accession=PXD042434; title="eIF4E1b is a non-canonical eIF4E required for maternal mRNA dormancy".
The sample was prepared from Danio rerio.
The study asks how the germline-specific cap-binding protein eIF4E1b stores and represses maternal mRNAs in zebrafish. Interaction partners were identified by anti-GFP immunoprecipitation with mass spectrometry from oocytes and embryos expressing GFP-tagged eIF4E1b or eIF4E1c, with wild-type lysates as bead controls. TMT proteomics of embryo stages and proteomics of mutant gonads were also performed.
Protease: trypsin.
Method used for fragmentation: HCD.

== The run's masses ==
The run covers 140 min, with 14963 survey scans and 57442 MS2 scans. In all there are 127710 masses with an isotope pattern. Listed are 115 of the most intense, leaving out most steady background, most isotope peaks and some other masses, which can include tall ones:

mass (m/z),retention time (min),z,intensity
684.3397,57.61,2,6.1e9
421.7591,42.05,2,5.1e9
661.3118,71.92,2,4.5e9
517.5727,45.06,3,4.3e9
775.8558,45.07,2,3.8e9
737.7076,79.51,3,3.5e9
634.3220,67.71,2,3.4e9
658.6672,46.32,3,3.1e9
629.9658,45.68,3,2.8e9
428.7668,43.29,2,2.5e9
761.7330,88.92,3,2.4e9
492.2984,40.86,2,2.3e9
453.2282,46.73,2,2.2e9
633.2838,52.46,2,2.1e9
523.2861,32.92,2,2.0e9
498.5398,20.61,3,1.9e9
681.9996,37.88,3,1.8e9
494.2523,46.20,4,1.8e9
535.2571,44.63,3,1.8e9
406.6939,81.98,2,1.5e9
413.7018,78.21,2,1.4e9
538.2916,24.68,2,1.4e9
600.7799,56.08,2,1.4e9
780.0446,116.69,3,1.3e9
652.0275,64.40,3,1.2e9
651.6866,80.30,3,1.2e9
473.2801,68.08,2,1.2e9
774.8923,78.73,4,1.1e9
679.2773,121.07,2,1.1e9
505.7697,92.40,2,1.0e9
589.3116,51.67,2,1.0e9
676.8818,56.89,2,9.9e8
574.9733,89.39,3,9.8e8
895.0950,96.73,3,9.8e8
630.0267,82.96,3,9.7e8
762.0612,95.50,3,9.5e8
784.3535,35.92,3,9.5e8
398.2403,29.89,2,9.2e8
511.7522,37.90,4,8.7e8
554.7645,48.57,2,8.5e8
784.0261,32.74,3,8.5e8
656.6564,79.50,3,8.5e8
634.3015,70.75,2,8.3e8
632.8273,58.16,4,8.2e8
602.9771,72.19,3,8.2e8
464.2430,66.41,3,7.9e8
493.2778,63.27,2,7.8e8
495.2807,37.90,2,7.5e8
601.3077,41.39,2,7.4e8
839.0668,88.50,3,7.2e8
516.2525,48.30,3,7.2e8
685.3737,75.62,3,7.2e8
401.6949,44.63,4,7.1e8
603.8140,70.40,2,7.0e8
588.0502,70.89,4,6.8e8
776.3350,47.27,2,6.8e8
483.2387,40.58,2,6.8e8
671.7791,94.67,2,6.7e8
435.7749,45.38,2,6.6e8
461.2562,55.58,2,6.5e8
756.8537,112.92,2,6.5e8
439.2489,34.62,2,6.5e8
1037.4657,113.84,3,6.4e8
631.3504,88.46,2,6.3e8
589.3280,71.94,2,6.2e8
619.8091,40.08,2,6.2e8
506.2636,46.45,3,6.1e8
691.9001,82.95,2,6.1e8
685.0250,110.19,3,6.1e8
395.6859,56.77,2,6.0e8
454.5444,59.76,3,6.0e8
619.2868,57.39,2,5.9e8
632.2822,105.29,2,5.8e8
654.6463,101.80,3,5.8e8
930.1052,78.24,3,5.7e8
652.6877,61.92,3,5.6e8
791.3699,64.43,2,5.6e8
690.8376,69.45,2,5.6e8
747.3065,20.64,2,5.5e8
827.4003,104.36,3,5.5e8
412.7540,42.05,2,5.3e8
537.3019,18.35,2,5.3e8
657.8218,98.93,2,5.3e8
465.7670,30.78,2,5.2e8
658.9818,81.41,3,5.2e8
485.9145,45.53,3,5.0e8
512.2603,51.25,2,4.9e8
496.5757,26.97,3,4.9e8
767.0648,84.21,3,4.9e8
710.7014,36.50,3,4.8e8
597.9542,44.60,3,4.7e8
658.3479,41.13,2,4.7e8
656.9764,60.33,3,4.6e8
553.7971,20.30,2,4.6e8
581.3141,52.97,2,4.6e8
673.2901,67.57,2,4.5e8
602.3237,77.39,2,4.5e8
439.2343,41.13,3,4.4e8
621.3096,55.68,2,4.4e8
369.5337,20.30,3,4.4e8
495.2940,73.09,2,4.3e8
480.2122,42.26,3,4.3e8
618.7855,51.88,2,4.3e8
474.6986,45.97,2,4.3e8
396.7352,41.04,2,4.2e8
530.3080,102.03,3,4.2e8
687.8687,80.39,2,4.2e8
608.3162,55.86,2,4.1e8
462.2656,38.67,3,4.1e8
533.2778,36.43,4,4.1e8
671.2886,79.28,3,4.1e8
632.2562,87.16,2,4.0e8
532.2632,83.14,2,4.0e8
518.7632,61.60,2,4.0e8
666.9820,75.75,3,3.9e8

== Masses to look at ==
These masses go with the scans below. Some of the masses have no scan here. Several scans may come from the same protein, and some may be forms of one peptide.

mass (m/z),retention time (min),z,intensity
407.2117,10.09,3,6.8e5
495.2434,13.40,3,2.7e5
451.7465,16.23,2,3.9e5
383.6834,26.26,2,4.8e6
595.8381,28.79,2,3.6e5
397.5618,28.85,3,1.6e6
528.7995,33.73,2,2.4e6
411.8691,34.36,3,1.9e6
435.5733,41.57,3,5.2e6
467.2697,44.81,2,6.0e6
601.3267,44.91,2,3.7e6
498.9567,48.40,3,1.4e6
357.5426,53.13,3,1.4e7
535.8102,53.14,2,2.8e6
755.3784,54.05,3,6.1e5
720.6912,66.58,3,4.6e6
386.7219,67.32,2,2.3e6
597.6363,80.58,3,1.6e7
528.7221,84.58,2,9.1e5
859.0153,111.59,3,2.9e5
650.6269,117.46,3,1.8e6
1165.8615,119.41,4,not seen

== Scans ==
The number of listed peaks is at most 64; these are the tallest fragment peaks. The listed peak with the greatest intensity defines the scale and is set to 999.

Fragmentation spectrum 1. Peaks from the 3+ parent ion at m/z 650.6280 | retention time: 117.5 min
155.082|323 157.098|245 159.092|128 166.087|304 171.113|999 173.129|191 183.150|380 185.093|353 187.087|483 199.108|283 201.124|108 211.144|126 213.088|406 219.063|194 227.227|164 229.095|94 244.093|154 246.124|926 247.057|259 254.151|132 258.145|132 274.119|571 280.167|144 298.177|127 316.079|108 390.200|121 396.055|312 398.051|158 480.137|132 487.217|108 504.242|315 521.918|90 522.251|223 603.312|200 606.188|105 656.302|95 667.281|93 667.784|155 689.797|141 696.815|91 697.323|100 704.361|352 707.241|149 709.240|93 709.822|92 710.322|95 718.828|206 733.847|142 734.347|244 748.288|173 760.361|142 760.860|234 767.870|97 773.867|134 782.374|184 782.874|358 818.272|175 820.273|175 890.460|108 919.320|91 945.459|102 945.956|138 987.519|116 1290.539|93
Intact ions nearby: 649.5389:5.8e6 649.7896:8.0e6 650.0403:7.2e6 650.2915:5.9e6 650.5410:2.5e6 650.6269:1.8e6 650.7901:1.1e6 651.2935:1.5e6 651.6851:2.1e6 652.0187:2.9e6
Best candidate: unassigned

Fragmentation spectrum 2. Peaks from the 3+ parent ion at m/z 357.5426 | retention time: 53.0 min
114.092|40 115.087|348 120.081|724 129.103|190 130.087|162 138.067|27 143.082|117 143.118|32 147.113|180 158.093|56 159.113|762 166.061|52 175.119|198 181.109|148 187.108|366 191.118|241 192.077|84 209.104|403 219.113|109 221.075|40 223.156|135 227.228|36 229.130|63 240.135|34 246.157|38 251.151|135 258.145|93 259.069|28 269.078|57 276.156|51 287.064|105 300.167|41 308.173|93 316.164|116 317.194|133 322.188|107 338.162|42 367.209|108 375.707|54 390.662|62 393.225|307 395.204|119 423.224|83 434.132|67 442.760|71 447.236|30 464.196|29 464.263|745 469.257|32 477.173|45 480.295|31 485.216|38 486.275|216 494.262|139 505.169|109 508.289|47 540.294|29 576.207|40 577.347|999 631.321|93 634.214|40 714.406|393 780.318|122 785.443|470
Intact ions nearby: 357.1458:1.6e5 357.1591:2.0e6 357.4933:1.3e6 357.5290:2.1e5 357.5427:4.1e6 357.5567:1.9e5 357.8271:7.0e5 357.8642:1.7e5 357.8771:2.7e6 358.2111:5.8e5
Best candidate: VSVAHLFAAR (prob. 99%)
Fragment assignments: int. AA-CO = 115.087, imm. F = 120.081, int. AA = 143.082, y1-NH3 = 158.093, a2 = 159.113, y1 = 175.119, int. AH-CO = 181.109, b2 = 187.108, int. FA-CO = 191.118, int. AH = 209.104, int. FA = 219.113, int. HL-CO = 223.156, y2-NH3 = 229.130, int. SVA-H2O = 240.135, y2 = 246.157, int. HL = 251.151, int. SVA = 258.145, y3-NH3 = 300.167, int. VAH = 308.173, y3 = 317.194, int. AHL = 322.188, y7++ = 393.225, int. SVAH = 395.204, y8++ = 442.760, y4-NH3 = 447.236, y4 = 464.263, int. AHLF = 469.257, y9++ = 486.275, y5 = 577.347, y6 = 714.406, y7 = 785.443

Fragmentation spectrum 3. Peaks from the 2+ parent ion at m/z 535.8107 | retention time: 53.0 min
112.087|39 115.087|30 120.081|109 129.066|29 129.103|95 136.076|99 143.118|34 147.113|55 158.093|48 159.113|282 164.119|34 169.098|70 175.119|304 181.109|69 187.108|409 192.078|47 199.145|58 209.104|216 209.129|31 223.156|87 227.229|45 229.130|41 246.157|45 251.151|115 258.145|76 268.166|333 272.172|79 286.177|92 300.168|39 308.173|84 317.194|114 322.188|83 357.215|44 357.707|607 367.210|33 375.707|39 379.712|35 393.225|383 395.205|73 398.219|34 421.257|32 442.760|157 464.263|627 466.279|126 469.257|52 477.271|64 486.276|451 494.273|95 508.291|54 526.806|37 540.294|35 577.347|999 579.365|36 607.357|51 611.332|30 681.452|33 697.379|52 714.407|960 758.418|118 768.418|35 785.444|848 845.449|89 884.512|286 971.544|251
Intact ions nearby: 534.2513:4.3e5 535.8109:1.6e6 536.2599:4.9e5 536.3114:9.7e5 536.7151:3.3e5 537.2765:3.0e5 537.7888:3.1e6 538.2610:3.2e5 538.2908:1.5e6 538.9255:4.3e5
The same neutral mass as scan 2, at another charge and at about the same time. Shared peaks include scan 2's y3, y4, y5, y6, y7, y7++, y8++ and y9++.
Best candidate: VSVAHLFAAR (prob. 99%)
Fragment assignments: imm. R-NH3 = 112.087, imm. F = 120.081, y1-NH3 = 158.093, a2 = 159.113, b2-H2O = 169.098, y1 = 175.119, int. AH-CO = 181.109, b2 = 187.108, int. AH = 209.104, int. HL-CO = 223.156, y2-NH3 = 229.130, y2 = 246.157, int. HL = 251.151, int. SVA = 258.145, b3-H2O = 268.166, b3 = 286.177, y3-NH3 = 300.168, int. VAH = 308.173, y3 = 317.194, int. AHL = 322.188, b4 = 357.215, y6++ = 357.707, y7++ = 393.225, int. SVAH = 395.205, int. HLF = 398.219, int. VAHL = 421.257, y8++ = 442.760, y4 = 464.263, a5 = 466.279, int. AHLF = 469.257, y9-H2O++ = 477.271, y9++ = 486.276, b5 = 494.273, precursor-H2O++ = 526.806, y5 = 577.347, a6 = 579.365, b6 = 607.357, y6-NH3 = 697.379, y6 = 714.407, y7-NH3 = 768.418, y7 = 785.444, y8 = 884.512, y9 = 971.544

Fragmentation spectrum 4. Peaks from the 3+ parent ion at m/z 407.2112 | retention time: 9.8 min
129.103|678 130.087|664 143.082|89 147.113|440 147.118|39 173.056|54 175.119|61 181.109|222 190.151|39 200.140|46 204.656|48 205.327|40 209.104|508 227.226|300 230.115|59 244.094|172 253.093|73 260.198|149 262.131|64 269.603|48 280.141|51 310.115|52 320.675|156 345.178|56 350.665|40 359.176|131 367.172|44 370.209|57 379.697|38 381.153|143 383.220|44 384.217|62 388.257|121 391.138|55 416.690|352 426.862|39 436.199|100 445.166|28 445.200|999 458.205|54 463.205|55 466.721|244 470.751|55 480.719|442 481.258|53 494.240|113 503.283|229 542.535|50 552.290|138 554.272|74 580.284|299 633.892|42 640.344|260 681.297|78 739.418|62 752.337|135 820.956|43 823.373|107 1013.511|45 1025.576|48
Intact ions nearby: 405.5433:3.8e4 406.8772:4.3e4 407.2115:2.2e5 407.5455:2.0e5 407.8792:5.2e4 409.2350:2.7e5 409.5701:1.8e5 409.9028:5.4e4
Best candidate: HAASNVHDGALK (prob. 99%)
Fragment assignments: y1-H2O = 129.103, y1-NH3 = 130.087, int. AA = 143.082, y1 = 147.113, int. DG = 173.056, a2 = 181.109, b2 = 209.104, int. AAS = 230.115, int. DGA = 244.094, int. HD = 253.093, y2 = 260.198, b3-H2O = 262.131, b3 = 280.141, int. HDG = 310.115, y6++ = 320.675, b7-NH3++ = 350.665, b7++ = 359.176, b4 = 367.172, y7++ = 370.209, int. HDGA = 381.153, y4 = 388.257, b8++ = 416.690, b9-H2O++ = 436.199, b9++ = 445.200, b5-H2O = 463.205, y9++ = 470.751, b10++ = 480.719, y5 = 503.283, a6 = 552.290, b6 = 580.284, y6 = 640.344, y7 = 739.418

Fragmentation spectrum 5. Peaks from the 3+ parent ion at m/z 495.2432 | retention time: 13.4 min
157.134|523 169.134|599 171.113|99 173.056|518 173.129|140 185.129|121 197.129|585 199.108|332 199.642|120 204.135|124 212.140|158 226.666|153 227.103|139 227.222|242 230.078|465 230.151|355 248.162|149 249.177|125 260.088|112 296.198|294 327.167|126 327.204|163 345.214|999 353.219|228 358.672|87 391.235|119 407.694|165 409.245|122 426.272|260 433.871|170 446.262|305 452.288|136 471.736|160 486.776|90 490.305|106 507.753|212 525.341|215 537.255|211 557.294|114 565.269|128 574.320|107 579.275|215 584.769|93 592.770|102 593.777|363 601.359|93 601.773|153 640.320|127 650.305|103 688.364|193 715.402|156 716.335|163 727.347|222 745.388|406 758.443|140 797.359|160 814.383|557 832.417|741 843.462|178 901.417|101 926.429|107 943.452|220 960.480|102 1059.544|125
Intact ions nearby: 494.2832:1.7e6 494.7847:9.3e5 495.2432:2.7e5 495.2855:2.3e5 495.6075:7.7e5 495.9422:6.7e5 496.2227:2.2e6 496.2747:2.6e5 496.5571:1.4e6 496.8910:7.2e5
Best candidate: AIPETAGQHGSSGGSK (prob. 90%)
Fragment assignments: a2 = 157.134, b2 = 185.129, y8++ = 358.672, y14+++ = 433.871, y12++ = 537.255, y7 = 579.275, y13-H2O++ = 592.770, y13++ = 601.773, y14++ = 650.305, y8 = 716.335, y10 = 901.417
Probable second peptide in the scan: DGGAGDSLSSHNNQK (3+), giving b2 = 173.056, b3 = 230.078, y5 = 640.320, y6 = 727.347, y7 = 814.383

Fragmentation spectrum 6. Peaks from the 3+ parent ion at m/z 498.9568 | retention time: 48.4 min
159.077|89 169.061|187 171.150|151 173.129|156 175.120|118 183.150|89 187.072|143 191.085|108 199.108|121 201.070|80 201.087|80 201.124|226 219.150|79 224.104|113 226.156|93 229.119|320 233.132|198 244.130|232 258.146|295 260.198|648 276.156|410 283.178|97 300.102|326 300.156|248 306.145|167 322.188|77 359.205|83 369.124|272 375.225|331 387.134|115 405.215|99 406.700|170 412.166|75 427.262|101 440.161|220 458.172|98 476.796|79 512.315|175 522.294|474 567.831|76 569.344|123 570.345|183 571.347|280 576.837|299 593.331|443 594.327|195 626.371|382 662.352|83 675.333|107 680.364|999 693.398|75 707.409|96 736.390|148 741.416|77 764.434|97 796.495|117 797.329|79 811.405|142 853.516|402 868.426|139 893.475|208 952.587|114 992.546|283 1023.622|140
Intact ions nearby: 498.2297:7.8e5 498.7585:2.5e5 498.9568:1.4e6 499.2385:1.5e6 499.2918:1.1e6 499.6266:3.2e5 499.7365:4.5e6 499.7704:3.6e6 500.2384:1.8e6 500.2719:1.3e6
Best candidate: SGVVEAVGPKPVDLK (prob. 99%)
Fragment assignments: b3 = 244.130, y2 = 260.198, int. GPK = 283.178, int. VEA = 300.156, y3 = 375.225, y8++ = 427.262, y9++ = 476.796, y10++ = 512.315, y11-H2O++ = 567.831, y5 = 571.347, y11++ = 576.837, y12++ = 626.371, y7 = 796.495, y8 = 853.516, y9 = 952.587, y10 = 1023.622

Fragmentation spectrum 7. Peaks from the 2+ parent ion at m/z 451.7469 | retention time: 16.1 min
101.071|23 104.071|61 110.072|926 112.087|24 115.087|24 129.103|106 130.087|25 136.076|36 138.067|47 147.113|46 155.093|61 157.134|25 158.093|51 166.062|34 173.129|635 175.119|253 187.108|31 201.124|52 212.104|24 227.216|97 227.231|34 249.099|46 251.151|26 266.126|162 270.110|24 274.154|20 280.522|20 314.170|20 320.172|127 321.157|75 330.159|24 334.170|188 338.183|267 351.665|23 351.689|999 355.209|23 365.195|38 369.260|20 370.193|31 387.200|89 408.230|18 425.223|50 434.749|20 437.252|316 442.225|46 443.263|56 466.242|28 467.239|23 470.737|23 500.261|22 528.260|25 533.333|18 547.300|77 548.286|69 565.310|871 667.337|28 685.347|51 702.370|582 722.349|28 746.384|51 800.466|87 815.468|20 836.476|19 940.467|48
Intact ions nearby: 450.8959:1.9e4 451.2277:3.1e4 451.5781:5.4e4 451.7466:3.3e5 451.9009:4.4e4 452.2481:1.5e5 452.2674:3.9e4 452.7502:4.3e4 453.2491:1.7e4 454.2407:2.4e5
Best candidate: SLHQVYR (prob. 99%)
Fragment assignments: imm. Q = 101.071, imm. H = 110.072, imm. R-NH3 = 112.087, imm. Y = 136.076, y1-NH3 = 158.093, a2 = 173.129, y1 = 175.119, b2 = 201.124, int. LH = 251.151, int. HQ = 266.126, b5-H2O++ = 274.154, b3-H2O = 320.172, y2-NH3 = 321.157, b3 = 338.183, y5++ = 351.689, int. HQV = 365.195, y6++ = 408.230, y3 = 437.252, b4 = 466.242, int. HQVY = 528.260, b5-H2O = 547.300, b5-NH3 = 548.286, b5 = 565.310, y5-NH3 = 685.347, y5 = 702.370

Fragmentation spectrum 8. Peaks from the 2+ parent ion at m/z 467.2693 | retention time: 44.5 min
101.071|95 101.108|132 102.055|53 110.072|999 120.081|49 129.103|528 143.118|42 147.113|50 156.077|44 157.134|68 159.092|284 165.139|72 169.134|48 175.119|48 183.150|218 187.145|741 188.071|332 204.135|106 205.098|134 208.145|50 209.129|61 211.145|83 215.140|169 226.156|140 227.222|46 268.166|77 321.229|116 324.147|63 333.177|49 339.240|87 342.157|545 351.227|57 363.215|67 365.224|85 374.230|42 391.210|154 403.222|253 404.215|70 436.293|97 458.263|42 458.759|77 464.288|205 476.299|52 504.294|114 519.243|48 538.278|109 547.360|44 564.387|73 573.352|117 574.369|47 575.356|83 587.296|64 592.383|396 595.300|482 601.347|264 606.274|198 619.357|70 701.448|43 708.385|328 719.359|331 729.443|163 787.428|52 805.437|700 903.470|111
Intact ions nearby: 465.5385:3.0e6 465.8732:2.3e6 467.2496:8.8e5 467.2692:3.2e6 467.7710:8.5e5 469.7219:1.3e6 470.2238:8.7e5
Best candidate: KPLGPVHW (prob. 99%)
Fragment assignments: a1 = 101.108, imm. H = 110.072, imm. W = 159.092, int. PL-CO = 183.150, y1 = 205.098, b2-H2O = 208.145, b2-NH3 = 209.129, int. PL = 211.145, b2 = 226.156, int. PLG = 268.166, b3-H2O = 321.229, y2-H2O = 324.147, b3 = 339.240, y2 = 342.157, b7++ = 365.224, int. GPVH = 391.210, y7++ = 403.222, precursor-H2O++ = 458.263, precursor-NH3++ = 458.759, int. PLGPV = 464.288, y4 = 538.278, a6 = 564.387, b6-H2O = 574.369, b6-NH3 = 575.356, b6 = 592.383, y5 = 595.300, int. PLGPVH = 601.347, a7 = 701.448, y6 = 708.385, b7 = 729.443, y7 = 805.437

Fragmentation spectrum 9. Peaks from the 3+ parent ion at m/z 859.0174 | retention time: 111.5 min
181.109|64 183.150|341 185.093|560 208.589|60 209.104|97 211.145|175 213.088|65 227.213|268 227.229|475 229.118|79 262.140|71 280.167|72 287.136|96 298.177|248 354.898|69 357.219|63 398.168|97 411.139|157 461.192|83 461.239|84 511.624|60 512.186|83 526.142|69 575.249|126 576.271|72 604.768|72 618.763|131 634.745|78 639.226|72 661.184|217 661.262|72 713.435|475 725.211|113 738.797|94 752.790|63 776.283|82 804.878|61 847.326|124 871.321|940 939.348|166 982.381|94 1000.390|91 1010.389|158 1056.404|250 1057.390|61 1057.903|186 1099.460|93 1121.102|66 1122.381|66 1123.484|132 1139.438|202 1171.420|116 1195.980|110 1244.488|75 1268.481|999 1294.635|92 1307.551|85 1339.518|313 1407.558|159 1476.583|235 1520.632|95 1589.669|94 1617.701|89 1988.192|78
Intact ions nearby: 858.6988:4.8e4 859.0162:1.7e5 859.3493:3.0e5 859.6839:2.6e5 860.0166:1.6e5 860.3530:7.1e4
Best candidate: SPLYDNC[+45.9877]FLHAPDGQPLC[+45.9877]TC[+45.9877]DK (prob. 90%)
Fragment assignments: int. HA-CO = 181.109, int. PL-CO = 183.150, b2 = 185.093, int. HA = 209.104, int. PL = 211.145, int. PD = 213.088, y2 = 262.140, b3-H2O = 280.167, b3 = 298.177, int. PDGQ = 398.168, y3 = 411.139, int. PLC[+45.9877]T = 461.192, b4 = 461.239, y4 = 512.186, int. DNC[+45.9877]F = 526.142, b5 = 576.271, b10++ = 618.763, y11++ = 634.745, y5 = 661.184, y12-H2O++ = 661.262, int. PLC[+45.9877]TC[+45.9877]D = 725.211, y13++ = 738.797, y7 = 871.321, y17++ = 1000.390, y9 = 1056.404, y18++ = 1057.903, b9 = 1099.460, y19++ = 1139.438, y10 = 1171.420, y20++ = 1195.980, y11 = 1268.481, b11 = 1307.551, y12 = 1339.518, y13 = 1476.583, y14 = 1589.669

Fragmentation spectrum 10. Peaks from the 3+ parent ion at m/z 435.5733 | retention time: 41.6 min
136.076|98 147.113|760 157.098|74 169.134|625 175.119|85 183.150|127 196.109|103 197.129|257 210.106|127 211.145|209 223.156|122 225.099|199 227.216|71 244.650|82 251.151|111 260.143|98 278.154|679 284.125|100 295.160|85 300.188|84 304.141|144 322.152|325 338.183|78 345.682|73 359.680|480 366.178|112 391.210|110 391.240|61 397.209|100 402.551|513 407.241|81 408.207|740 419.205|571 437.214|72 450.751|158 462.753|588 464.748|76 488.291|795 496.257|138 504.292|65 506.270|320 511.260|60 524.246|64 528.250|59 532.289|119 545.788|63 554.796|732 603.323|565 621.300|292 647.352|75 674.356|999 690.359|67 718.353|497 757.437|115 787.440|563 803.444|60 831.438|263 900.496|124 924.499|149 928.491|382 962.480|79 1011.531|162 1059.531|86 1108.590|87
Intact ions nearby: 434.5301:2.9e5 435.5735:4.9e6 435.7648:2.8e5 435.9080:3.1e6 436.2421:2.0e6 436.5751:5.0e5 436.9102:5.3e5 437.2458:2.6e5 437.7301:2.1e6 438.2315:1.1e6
Best candidate: VPPSHIGEPLMK (prob. 99%)
Fragment assignments: y1 = 147.113, a2 = 169.134, int. PL-CO = 183.150, b2 = 197.129, int. PL = 211.145, int. HI-CO = 223.156, int. SH = 225.099, y4++ = 244.650, int. HI = 251.151, y2-H2O = 260.143, y2 = 278.154, int. GEP = 284.125, int. PSH-H2O = 304.141, int. PSH = 322.152, int. SHI = 338.183, y3 = 391.240, int. IGEP = 397.209, y11+++ = 402.551, int. PPSH = 419.205, int. HIGE = 437.214, y8++ = 462.753, y4 = 488.291, y9++ = 506.270, int. PPSHI = 532.289, y10-H2O++ = 545.788, y10++ = 554.796, y11++ = 603.323, int. PSHIGE = 621.300, y6 = 674.356, y7 = 787.440, y8 = 924.499, y9 = 1011.531, y10 = 1108.590

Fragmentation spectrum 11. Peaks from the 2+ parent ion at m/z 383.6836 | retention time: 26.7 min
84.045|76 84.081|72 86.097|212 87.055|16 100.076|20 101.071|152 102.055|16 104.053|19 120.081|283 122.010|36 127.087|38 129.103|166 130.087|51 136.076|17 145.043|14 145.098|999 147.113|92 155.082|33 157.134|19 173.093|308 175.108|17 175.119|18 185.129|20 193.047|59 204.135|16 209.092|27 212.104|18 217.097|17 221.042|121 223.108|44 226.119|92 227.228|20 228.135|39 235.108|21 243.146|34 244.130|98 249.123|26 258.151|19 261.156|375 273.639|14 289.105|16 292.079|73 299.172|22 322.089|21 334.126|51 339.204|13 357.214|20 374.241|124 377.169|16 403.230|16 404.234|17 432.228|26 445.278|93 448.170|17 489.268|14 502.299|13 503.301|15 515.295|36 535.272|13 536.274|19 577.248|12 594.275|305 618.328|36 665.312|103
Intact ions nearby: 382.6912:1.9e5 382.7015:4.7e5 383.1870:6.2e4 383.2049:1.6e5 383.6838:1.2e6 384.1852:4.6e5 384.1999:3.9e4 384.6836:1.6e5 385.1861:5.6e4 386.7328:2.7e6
Best candidate: TAC[+45.9877]AINK (prob. 90%)
Fragment assignments: imm. K-NH3 = 84.081, imm. L/I = 86.097, imm. N = 87.055, y1-H2O = 129.103, y1-NH3 = 130.087, a2 = 145.098, y1 = 147.113, b2-H2O = 155.082, int. AI-CO = 157.134, b2 = 173.093, int. AI = 185.129, int. AC[+45.9877]-CO = 193.047, int. AC[+45.9877] = 221.042, int. IN = 228.135, y2-H2O = 243.146, y2-NH3 = 244.130, y2 = 261.156, int. AC[+45.9877]A = 292.079, int. AIN = 299.172, b3 = 322.089, int. C[+45.9877]AI = 334.126, y3-NH3 = 357.214, y3 = 374.241, y4 = 445.278, int. C[+45.9877]AIN = 448.170, y5-NH3 = 577.248, y5 = 594.275, y6 = 665.312

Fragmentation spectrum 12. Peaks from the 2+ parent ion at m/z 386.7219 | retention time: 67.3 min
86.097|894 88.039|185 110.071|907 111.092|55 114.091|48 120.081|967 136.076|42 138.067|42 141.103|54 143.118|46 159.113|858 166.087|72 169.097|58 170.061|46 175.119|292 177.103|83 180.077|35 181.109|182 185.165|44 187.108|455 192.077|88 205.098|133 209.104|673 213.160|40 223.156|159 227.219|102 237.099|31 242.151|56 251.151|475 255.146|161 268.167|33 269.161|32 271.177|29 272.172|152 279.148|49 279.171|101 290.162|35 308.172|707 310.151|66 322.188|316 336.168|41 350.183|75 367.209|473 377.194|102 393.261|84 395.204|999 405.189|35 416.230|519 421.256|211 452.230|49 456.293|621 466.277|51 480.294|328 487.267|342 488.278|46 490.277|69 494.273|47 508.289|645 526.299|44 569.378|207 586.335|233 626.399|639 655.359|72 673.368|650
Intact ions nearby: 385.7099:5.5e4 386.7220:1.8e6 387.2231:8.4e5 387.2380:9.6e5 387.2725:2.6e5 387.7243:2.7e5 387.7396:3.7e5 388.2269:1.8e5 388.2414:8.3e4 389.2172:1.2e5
Against scan 2, the neutral mass is about 298.18 Da lighter. Recurring here: scan 2's b2. Shifted by that mass: that scan's y4 to 166.087 (y1 here), y5 to 279.171 (y2 here), y6 to 416.230 (y3 here), y7 to 487.267 (y4 here).
Best candidate: VSVAHLF (prob. 99%)
Fragment assignments: imm. L/I = 86.097, imm. H = 110.071, imm. F = 120.081, a2 = 159.113, y1 = 166.087, b2-H2O = 169.097, int. AH-CO = 181.109, b2 = 187.108, int. AH = 209.104, int. HL-CO = 223.156, int. HL = 251.151, b3-H2O = 268.167, y2 = 279.171, int. VAH = 308.172, int. AHL = 322.188, int. SVAH = 395.204, y3 = 416.230, int. VAHL = 421.256, a5 = 466.277, y4 = 487.267, b5 = 494.273, y5 = 586.335, y6-H2O = 655.359, y6 = 673.368

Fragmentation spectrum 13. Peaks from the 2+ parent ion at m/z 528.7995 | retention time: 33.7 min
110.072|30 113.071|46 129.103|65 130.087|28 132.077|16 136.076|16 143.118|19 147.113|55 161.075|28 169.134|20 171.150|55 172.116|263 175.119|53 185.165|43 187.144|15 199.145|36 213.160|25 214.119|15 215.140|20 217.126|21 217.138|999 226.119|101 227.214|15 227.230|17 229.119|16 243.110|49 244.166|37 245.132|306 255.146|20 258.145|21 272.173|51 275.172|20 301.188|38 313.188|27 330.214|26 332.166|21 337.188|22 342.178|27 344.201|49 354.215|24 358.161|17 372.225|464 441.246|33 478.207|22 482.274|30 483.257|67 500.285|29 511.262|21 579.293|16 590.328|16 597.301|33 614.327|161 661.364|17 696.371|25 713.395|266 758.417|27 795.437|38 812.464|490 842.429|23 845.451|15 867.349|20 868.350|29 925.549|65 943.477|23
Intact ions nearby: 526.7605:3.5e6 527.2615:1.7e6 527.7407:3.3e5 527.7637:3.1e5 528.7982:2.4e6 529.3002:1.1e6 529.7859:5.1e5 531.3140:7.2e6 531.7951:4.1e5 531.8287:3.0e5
Best candidate: MIVVNQPQK (prob. 99%)
Fragment assignments: y1-H2O = 129.103, y1-NH3 = 130.087, y1 = 147.113, int. VV-CO = 171.150, int. IV-CO = 185.165, int. VV = 199.145, int. IV = 213.160, int. VN = 214.119, a2 = 217.138, int. QP = 226.119, int. NQ = 243.110, b2 = 245.132, y2-NH3 = 258.145, y2 = 275.172, int. VVN = 313.188, int. VNQ = 342.178, b3 = 344.201, y3-H2O = 354.215, y3 = 372.225, int. VVNQ = 441.246, y4-H2O = 482.274, y4-NH3 = 483.257, y4 = 500.285, y5-NH3 = 597.301, y5 = 614.327, y6-NH3 = 696.371, y6 = 713.395, y7-NH3 = 795.437, y7 = 812.464, y8 = 925.549

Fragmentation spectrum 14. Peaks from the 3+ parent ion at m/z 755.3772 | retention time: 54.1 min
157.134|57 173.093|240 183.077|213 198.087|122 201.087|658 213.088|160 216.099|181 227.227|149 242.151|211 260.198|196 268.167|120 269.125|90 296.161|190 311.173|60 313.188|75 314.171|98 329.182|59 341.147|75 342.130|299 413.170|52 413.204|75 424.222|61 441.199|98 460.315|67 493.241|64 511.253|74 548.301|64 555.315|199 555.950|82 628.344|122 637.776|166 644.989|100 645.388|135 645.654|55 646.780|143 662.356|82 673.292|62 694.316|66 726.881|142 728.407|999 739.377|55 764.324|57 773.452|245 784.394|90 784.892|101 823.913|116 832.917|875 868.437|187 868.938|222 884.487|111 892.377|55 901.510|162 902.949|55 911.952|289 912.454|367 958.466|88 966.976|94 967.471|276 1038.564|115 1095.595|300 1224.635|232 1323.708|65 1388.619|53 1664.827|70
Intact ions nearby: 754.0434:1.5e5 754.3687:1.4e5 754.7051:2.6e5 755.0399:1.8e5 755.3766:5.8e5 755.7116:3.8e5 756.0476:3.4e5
Best candidate: EAIQSAPDEVEGHQGAGGASLIK (prob. 99%)
Fragment assignments: a2 = 173.093, b2-H2O = 183.077, int. QS-H2O = 198.087, b2 = 201.087, int. PD = 213.088, int. QS = 216.099, int. IQ = 242.151, y2 = 260.198, b3-H2O = 296.161, int. IQS-H2O = 311.173, int. AIQ = 313.188, b3 = 314.171, int. IQS = 329.182, int. PDE = 342.130, int. APDE = 413.170, b4-H2O = 424.222, int. PDEV = 441.199, y4 = 460.315, b5-H2O = 511.253, y12++ = 548.301, y7 = 645.388, y14++ = 662.356, y15++ = 726.881, y9 = 773.452, y16++ = 784.394, y16++ iso1 = 784.892, y17-H2O++ = 823.913, y17++ = 832.917, y18++ = 868.437, y18++ iso1 = 868.938, y10-NH3 = 884.487, y10 = 901.510, y19-H2O++ = 902.949, y19++ = 911.952, y19++ iso1 = 912.454, y20-H2O++ = 966.976, y20-NH3++ = 967.471, y11 = 1038.564, y12 = 1095.595, y13 = 1224.635, y14 = 1323.708, y17 = 1664.827

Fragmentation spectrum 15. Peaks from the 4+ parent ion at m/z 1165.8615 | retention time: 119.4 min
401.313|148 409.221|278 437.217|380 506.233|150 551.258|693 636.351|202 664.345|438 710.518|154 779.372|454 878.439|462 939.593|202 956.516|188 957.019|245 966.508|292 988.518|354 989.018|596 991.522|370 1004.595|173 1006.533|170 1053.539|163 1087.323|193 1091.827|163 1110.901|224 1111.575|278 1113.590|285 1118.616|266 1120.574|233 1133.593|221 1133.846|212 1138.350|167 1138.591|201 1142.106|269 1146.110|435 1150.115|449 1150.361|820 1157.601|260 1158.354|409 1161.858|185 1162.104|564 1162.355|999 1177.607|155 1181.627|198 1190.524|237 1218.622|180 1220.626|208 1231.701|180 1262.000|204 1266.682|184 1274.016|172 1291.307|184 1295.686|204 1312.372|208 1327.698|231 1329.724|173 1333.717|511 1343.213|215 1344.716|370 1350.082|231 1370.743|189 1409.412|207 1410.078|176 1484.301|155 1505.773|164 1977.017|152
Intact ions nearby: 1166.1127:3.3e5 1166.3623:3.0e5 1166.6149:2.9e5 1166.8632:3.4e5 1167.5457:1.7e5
Best candidate: unidentified

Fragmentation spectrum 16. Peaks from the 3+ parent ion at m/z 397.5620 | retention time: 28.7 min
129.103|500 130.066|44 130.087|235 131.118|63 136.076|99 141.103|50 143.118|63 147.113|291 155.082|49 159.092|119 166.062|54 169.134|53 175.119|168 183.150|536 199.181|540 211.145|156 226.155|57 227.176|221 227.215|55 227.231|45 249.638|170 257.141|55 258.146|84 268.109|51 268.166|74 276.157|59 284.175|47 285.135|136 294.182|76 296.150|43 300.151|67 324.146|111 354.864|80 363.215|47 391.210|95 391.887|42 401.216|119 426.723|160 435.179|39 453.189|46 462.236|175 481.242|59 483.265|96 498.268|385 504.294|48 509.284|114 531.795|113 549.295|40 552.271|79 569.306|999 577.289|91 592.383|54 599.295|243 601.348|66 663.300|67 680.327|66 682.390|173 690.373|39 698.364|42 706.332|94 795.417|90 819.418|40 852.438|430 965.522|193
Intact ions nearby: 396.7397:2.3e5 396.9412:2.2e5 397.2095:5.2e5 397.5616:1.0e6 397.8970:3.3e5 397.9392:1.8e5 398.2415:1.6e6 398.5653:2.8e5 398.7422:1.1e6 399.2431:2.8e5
Compared with scan 8, the neutral mass is about 257.14 Da heavier. Shared peaks include scan 8's b2 and b6. Moved by the same mass: scan 8's y1 to 462.236 (y3 here), y2 to 599.295 (y4 here), y4 to 795.417 (y6 here), y5 to 852.438 (y7 here), y6 to 965.522 (y8 here).
Best candidate: KPLGPVHWEK (prob. 99%)
Fragment assignments: y1-H2O = 129.103, y1-NH3 = 130.087, y1 = 147.113, imm. W = 159.092, b2 = 226.155, y2-H2O = 258.146, int. PLG = 268.166, y2 = 276.157, y4++ = 300.151, y9+++ = 354.864, int. GPVH = 391.210, precursor-NH3+++ = 391.887, y7++ = 426.723, int. HWE-H2O = 435.179, int. HWE = 453.189, y3 = 462.236, y8++ = 483.265, y9++ = 531.795, b6 = 592.383, y4 = 599.295, int. PLGPVH = 601.348, y5 = 698.364, y6 = 795.417, y7 = 852.438, y8 = 965.522
Probable second peptide in the scan: IIAPPER (2+), giving y1 = 175.119, b2 = 227.176, y3 = 401.216, y4 = 498.268, y5 = 569.306, y6 = 682.390

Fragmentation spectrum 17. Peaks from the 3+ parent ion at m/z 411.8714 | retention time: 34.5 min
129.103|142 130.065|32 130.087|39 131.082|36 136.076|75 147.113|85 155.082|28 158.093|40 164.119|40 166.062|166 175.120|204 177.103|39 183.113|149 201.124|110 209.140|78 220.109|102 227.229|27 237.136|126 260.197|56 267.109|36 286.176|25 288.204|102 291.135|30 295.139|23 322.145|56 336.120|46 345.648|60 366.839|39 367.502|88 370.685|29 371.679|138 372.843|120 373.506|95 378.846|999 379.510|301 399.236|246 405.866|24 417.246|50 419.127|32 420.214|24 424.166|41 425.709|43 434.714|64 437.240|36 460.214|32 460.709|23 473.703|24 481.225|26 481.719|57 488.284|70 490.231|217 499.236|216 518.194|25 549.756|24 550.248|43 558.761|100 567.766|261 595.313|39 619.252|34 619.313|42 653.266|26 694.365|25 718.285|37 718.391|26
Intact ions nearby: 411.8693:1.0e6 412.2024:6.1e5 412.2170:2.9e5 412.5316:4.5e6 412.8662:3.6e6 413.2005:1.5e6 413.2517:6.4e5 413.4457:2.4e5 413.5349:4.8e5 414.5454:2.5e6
Best candidate: no reliable match

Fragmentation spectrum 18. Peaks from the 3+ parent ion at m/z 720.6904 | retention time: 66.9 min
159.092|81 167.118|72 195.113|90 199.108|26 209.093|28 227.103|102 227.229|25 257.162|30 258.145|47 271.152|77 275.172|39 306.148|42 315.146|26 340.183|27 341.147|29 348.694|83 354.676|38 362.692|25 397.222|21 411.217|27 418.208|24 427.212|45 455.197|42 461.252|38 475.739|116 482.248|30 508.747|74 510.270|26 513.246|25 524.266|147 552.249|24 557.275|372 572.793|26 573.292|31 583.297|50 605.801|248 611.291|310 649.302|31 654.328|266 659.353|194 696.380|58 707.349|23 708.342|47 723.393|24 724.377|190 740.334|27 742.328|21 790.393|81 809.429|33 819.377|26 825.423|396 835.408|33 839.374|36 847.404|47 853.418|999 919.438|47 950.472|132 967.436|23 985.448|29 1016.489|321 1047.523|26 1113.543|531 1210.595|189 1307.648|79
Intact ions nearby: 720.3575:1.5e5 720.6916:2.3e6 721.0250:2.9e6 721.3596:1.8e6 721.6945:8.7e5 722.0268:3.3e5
Best candidate: GGRPNEIEPPPPEMPTWQK (prob. 99%)
Fragment assignments: imm. W = 159.092, int. PP-CO = 167.118, int. PP = 195.113, int. PT = 199.108, int. EP-H2O = 209.093, int. EP = 227.103, y2-H2O = 257.162, y2-NH3 = 258.145, b3 = 271.152, y2 = 275.172, b6++ = 306.148, int. WQ = 315.146, int. PNE = 341.147, b7++ = 362.692, b8-H2O++ = 418.208, b8++ = 427.212, int. PPEM = 455.197, y3 = 461.252, b9++ = 475.739, b5 = 482.248, y8++ = 508.747, int. PTWQ = 513.246, b10++ = 524.266, int. PPPEM = 552.249, y9++ = 557.275, b11++ = 572.793, b11++ iso1 = 573.292, a6 = 583.297, y10++ = 605.801, b6 = 611.291, int. PPPPEM = 649.302, y11++ = 654.328, y5 = 659.353, a7 = 696.380, b7-NH3 = 707.349, b7 = 724.377, int. PEMPTW = 742.328, y6 = 790.393, a8 = 825.423, b8-H2O = 835.408, b8 = 853.418, y7 = 919.438, b9 = 950.472, y8 = 1016.489, b10 = 1047.523, y9 = 1113.543, y10 = 1210.595, y11 = 1307.648

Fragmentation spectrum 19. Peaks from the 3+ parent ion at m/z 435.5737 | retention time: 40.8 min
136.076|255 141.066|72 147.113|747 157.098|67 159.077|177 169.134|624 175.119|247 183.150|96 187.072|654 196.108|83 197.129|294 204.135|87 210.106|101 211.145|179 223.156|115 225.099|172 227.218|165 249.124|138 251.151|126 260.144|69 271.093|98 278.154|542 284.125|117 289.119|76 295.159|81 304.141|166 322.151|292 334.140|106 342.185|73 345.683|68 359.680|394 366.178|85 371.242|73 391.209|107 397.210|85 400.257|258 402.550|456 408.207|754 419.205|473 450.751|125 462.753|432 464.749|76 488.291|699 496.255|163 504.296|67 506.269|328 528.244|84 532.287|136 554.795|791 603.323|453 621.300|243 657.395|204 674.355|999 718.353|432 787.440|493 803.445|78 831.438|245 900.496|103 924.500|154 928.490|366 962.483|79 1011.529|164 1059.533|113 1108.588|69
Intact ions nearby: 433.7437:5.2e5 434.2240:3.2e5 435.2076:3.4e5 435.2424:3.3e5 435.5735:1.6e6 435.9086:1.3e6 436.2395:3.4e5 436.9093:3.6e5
Same precursor as scan 10. The peaks in common include that scan's y8, y8++, y9, y9++, y10, y10++, y11++ and y11+++.
Best candidate: VPPSHIGEPLMK (prob. 99%)
Fragment assignments: y1 = 147.113, int. GE-CO = 159.077, a2 = 169.134, int. PL-CO = 183.150, int. GE = 187.072, b2 = 197.129, int. PL = 211.145, int. HI-CO = 223.156, int. SH = 225.099, int. HI = 251.151, y2-H2O = 260.144, y2 = 278.154, int. GEP = 284.125, int. PSH-H2O = 304.141, int. PSH = 322.151, int. PLM = 342.185, int. IGEP = 397.210, y11+++ = 402.550, int. PPSH = 419.205, y8++ = 462.753, y4 = 488.291, y9++ = 506.269, int. PPSHI = 532.287, y10++ = 554.795, y11++ = 603.323, int. PSHIGE = 621.300, y6 = 674.355, y7 = 787.440, y8 = 924.500, y9 = 1011.529, y10 = 1108.588

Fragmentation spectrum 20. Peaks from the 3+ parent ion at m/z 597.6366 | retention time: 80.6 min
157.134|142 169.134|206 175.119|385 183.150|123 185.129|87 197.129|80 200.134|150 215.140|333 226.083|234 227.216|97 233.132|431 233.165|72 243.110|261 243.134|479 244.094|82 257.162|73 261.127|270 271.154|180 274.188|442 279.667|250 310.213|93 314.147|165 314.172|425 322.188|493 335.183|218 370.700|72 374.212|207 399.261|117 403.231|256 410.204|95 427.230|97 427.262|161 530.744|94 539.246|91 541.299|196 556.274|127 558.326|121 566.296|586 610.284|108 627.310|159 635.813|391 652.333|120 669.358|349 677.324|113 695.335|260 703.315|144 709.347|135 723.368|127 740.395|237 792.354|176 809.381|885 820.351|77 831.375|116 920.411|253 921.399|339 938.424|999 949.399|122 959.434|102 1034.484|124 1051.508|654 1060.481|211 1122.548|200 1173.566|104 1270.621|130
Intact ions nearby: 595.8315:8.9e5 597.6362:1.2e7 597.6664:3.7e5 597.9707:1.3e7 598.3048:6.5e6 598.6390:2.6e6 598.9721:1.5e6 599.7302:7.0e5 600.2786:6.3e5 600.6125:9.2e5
Best candidate: IEAINQALENEYEVR (prob. 99%)
Fragment assignments: int. AI-CO = 157.134, y1 = 175.119, int. AI = 185.129, a2 = 215.140, int. EN-H2O = 226.083, int. NQ = 243.110, b2 = 243.134, int. EN = 244.094, y2-NH3 = 257.162, y2 = 274.188, int. NQA = 314.147, b3 = 314.172, y3 = 403.231, int. AINQ = 427.230, b5 = 541.299, y4 = 566.296, b6-NH3 = 652.333, b6 = 669.358, y5-H2O = 677.324, y5 = 695.335, b7-NH3 = 723.368, b7 = 740.395, y6-NH3 = 792.354, y6 = 809.381, y7-H2O = 920.411, y7-NH3 = 921.399, y7 = 938.424, y8-NH3 = 1034.484, y8 = 1051.508, y9 = 1122.548

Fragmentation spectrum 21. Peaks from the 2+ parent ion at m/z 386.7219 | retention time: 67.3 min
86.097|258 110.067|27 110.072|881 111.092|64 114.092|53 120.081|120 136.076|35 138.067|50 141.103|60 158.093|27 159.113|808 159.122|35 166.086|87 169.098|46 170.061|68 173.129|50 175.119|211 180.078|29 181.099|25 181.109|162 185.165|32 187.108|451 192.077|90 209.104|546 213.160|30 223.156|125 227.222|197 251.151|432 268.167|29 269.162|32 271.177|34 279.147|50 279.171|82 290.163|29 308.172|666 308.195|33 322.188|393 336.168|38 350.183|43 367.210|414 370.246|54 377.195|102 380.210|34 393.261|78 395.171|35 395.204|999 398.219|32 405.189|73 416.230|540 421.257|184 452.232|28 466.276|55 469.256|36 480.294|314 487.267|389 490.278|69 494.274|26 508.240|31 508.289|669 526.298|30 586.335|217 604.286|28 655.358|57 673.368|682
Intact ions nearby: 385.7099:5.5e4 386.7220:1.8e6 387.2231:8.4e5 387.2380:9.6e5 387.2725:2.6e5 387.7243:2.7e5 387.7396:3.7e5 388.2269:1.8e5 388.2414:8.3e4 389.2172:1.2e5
Same precursor as scan 12 and at about the same time. Recurring here: scan 12's b2, b5, y1, y2, y3, y4, y5 and y6.
Best candidate: VSVAHLF (prob. 99%)
Fragment assignments: imm. L/I = 86.097, imm. H = 110.072, imm. F = 120.081, a2 = 159.113, y1 = 166.086, b2-H2O = 169.098, int. AH-CO = 181.109, b2 = 187.108, int. AH = 209.104, int. HL-CO = 223.156, int. HL = 251.151, b3-H2O = 268.167, y2 = 279.171, int. VAH = 308.172, int. AHL = 322.188, int. SVAH = 395.204, y3-H2O = 398.219, y3 = 416.230, int. VAHL = 421.257, a5 = 466.276, y4-H2O = 469.256, y4 = 487.267, b5 = 494.274, y5 = 586.335, y6-H2O = 655.358, y6 = 673.368

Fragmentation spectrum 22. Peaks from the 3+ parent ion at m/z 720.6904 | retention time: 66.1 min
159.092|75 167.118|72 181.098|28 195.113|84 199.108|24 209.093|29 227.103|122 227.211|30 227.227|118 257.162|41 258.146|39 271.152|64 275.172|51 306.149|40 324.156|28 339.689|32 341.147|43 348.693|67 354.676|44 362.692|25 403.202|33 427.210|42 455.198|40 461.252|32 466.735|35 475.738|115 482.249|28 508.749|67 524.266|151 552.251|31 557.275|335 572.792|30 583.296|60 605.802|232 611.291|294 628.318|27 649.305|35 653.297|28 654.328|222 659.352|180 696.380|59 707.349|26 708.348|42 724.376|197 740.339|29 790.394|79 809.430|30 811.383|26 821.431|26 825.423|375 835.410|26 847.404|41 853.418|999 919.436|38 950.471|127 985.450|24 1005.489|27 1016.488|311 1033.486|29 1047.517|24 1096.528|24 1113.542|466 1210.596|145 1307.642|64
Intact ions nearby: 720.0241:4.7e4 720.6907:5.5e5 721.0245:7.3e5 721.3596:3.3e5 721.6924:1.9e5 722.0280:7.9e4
Same precursor as scan 18. The peaks in common include scan 18's y8, y8++, y9, y9++, y10, y10++, y11 and y11++.
Best candidate: GGRPNEIEPPPPEMPTWQK (prob. 99%)
Fragment assignments: imm. W = 159.092, int. PP-CO = 167.118, int. PT-H2O = 181.098, int. PP = 195.113, int. PT = 199.108, int. EP-H2O = 209.093, int. EP = 227.103, y2-H2O = 257.162, y2-NH3 = 258.146, b3 = 271.152, y2 = 275.172, b6++ = 306.149, int. EPP = 324.156, int. PNE = 341.147, b7++ = 362.692, b8++ = 427.210, int. PPEM = 455.198, y3 = 461.252, b9-H2O++ = 466.735, b9++ = 475.738, b5 = 482.249, y8++ = 508.749, b10++ = 524.266, int. PPPEM = 552.251, y9++ = 557.275, b11++ = 572.792, a6 = 583.296, y10++ = 605.802, b6 = 611.291, int. PPPPEM = 649.305, int. PPEMPT = 653.297, y11++ = 654.328, y5 = 659.352, a7 = 696.380, b7-NH3 = 707.349, b7 = 724.376, y6 = 790.394, a8 = 825.423, b8-H2O = 835.410, b8 = 853.418, y7 = 919.436, b9 = 950.471, y8 = 1016.488, b10 = 1047.517, y9 = 1113.542, y10 = 1210.596, y11 = 1307.642

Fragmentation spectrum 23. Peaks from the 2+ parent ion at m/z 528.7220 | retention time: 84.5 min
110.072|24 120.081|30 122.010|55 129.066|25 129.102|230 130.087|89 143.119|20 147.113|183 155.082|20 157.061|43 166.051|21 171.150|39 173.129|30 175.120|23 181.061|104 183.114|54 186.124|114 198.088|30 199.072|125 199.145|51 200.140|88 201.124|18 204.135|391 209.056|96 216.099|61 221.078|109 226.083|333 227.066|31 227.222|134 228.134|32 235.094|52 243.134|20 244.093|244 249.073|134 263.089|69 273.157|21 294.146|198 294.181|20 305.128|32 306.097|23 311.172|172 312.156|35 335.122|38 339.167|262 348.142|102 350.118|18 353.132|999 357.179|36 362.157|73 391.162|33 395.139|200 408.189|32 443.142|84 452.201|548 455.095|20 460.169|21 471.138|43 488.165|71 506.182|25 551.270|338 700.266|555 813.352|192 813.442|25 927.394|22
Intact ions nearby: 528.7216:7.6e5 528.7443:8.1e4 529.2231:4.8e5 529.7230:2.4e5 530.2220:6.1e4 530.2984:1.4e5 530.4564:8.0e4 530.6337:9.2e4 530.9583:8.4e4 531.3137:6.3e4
Best candidate: ENLC[+45.9877]VVC[+45.9877]GK (prob. 90%)
Fragment assignments: y1-H2O = 129.102, y1-NH3 = 130.087, y1 = 147.113, int. VV-CO = 171.150, y2-H2O = 186.124, int. VV = 199.145, int. NL-CO = 200.140, y2 = 204.135, a2 = 216.099, int. C[+45.9877]V-CO = 221.078, b2-H2O = 226.083, b2-NH3 = 227.066, int. NL = 228.134, int. LC[+45.9877]-CO = 235.094, b2 = 244.093, int. C[+45.9877]V = 249.073, int. LC[+45.9877] = 263.089, int. VC[+45.9877]G = 306.097, y3-H2O = 335.122, b3-H2O = 339.167, int. C[+45.9877]VV = 348.142, y3 = 353.132, b3 = 357.179, int. LC[+45.9877]V = 362.157, y4 = 452.201, b4-H2O = 488.165, y5 = 551.270, y6 = 700.266, y7 = 813.352, y8 = 927.394

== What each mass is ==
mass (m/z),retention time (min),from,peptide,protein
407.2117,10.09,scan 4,HAASNVHDGALK,exd2
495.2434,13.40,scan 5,AIPETAGQHGSSGGSK,znf687b
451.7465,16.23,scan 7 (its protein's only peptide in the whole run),SLHQVYR,crp (rests on one peptide)
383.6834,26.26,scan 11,TAC[+45.9877]AINK,fam98a
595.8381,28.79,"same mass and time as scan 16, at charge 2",KPLGPVHWEK,fam98a
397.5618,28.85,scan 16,KPLGPVHWEK,fam98a
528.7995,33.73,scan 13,MIVVNQPQK,fam98a
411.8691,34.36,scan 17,not assigned,-
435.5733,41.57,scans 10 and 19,VPPSHIGEPLMK,fam98a
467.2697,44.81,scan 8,KPLGPVHW,fam98a
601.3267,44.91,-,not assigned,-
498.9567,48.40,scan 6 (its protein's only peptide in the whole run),SGVVEAVGPKPVDLK,gnl3l (rests on one peptide)
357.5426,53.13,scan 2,VSVAHLFAAR,fam98a
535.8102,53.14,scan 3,VSVAHLFAAR,fam98a
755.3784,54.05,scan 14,EAIQSAPDEVEGHQGAGGASLIK,znf687b
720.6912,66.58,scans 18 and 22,GGRPNEIEPPPPEMPTWQK,fam98a
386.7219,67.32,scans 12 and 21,VSVAHLF,fam98a
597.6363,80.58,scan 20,IEAINQALENEYEVR,fam98a
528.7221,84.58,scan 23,ENLC[+45.9877]VVC[+45.9877]GK,exd2
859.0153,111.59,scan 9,SPLYDNC[+45.9877]FLHAPDGQPLC[+45.9877]TC[+45.9877]DK,exd2
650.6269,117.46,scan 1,not assigned,-
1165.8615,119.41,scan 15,not assigned,-

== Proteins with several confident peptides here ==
- Scans 2, 3, 8, 10, 11, 12, 13, 16, 18, 19, 20, 21 and 22: 9 peptides of Family with sequence similarity 98 member A (fam98a, X1WEE6). These scans cover residues 120-128, 178-214, 259-268, 286-292 and 302-320 of its 527 residues.
- Scans 4, 9 and 23: 3 peptides of Exonuclease 3'-5' domain-containing protein 2 (exd2, B0JZN3). These scans cover residues 346-367, 411-419 and 457-468 of its 617 residues.
- Scans 5 and 14: 2 peptides of Zinc finger protein 687b (znf687b, F6NSX9). These scans cover residues 25-47 and 132-147 of its 1431 residues.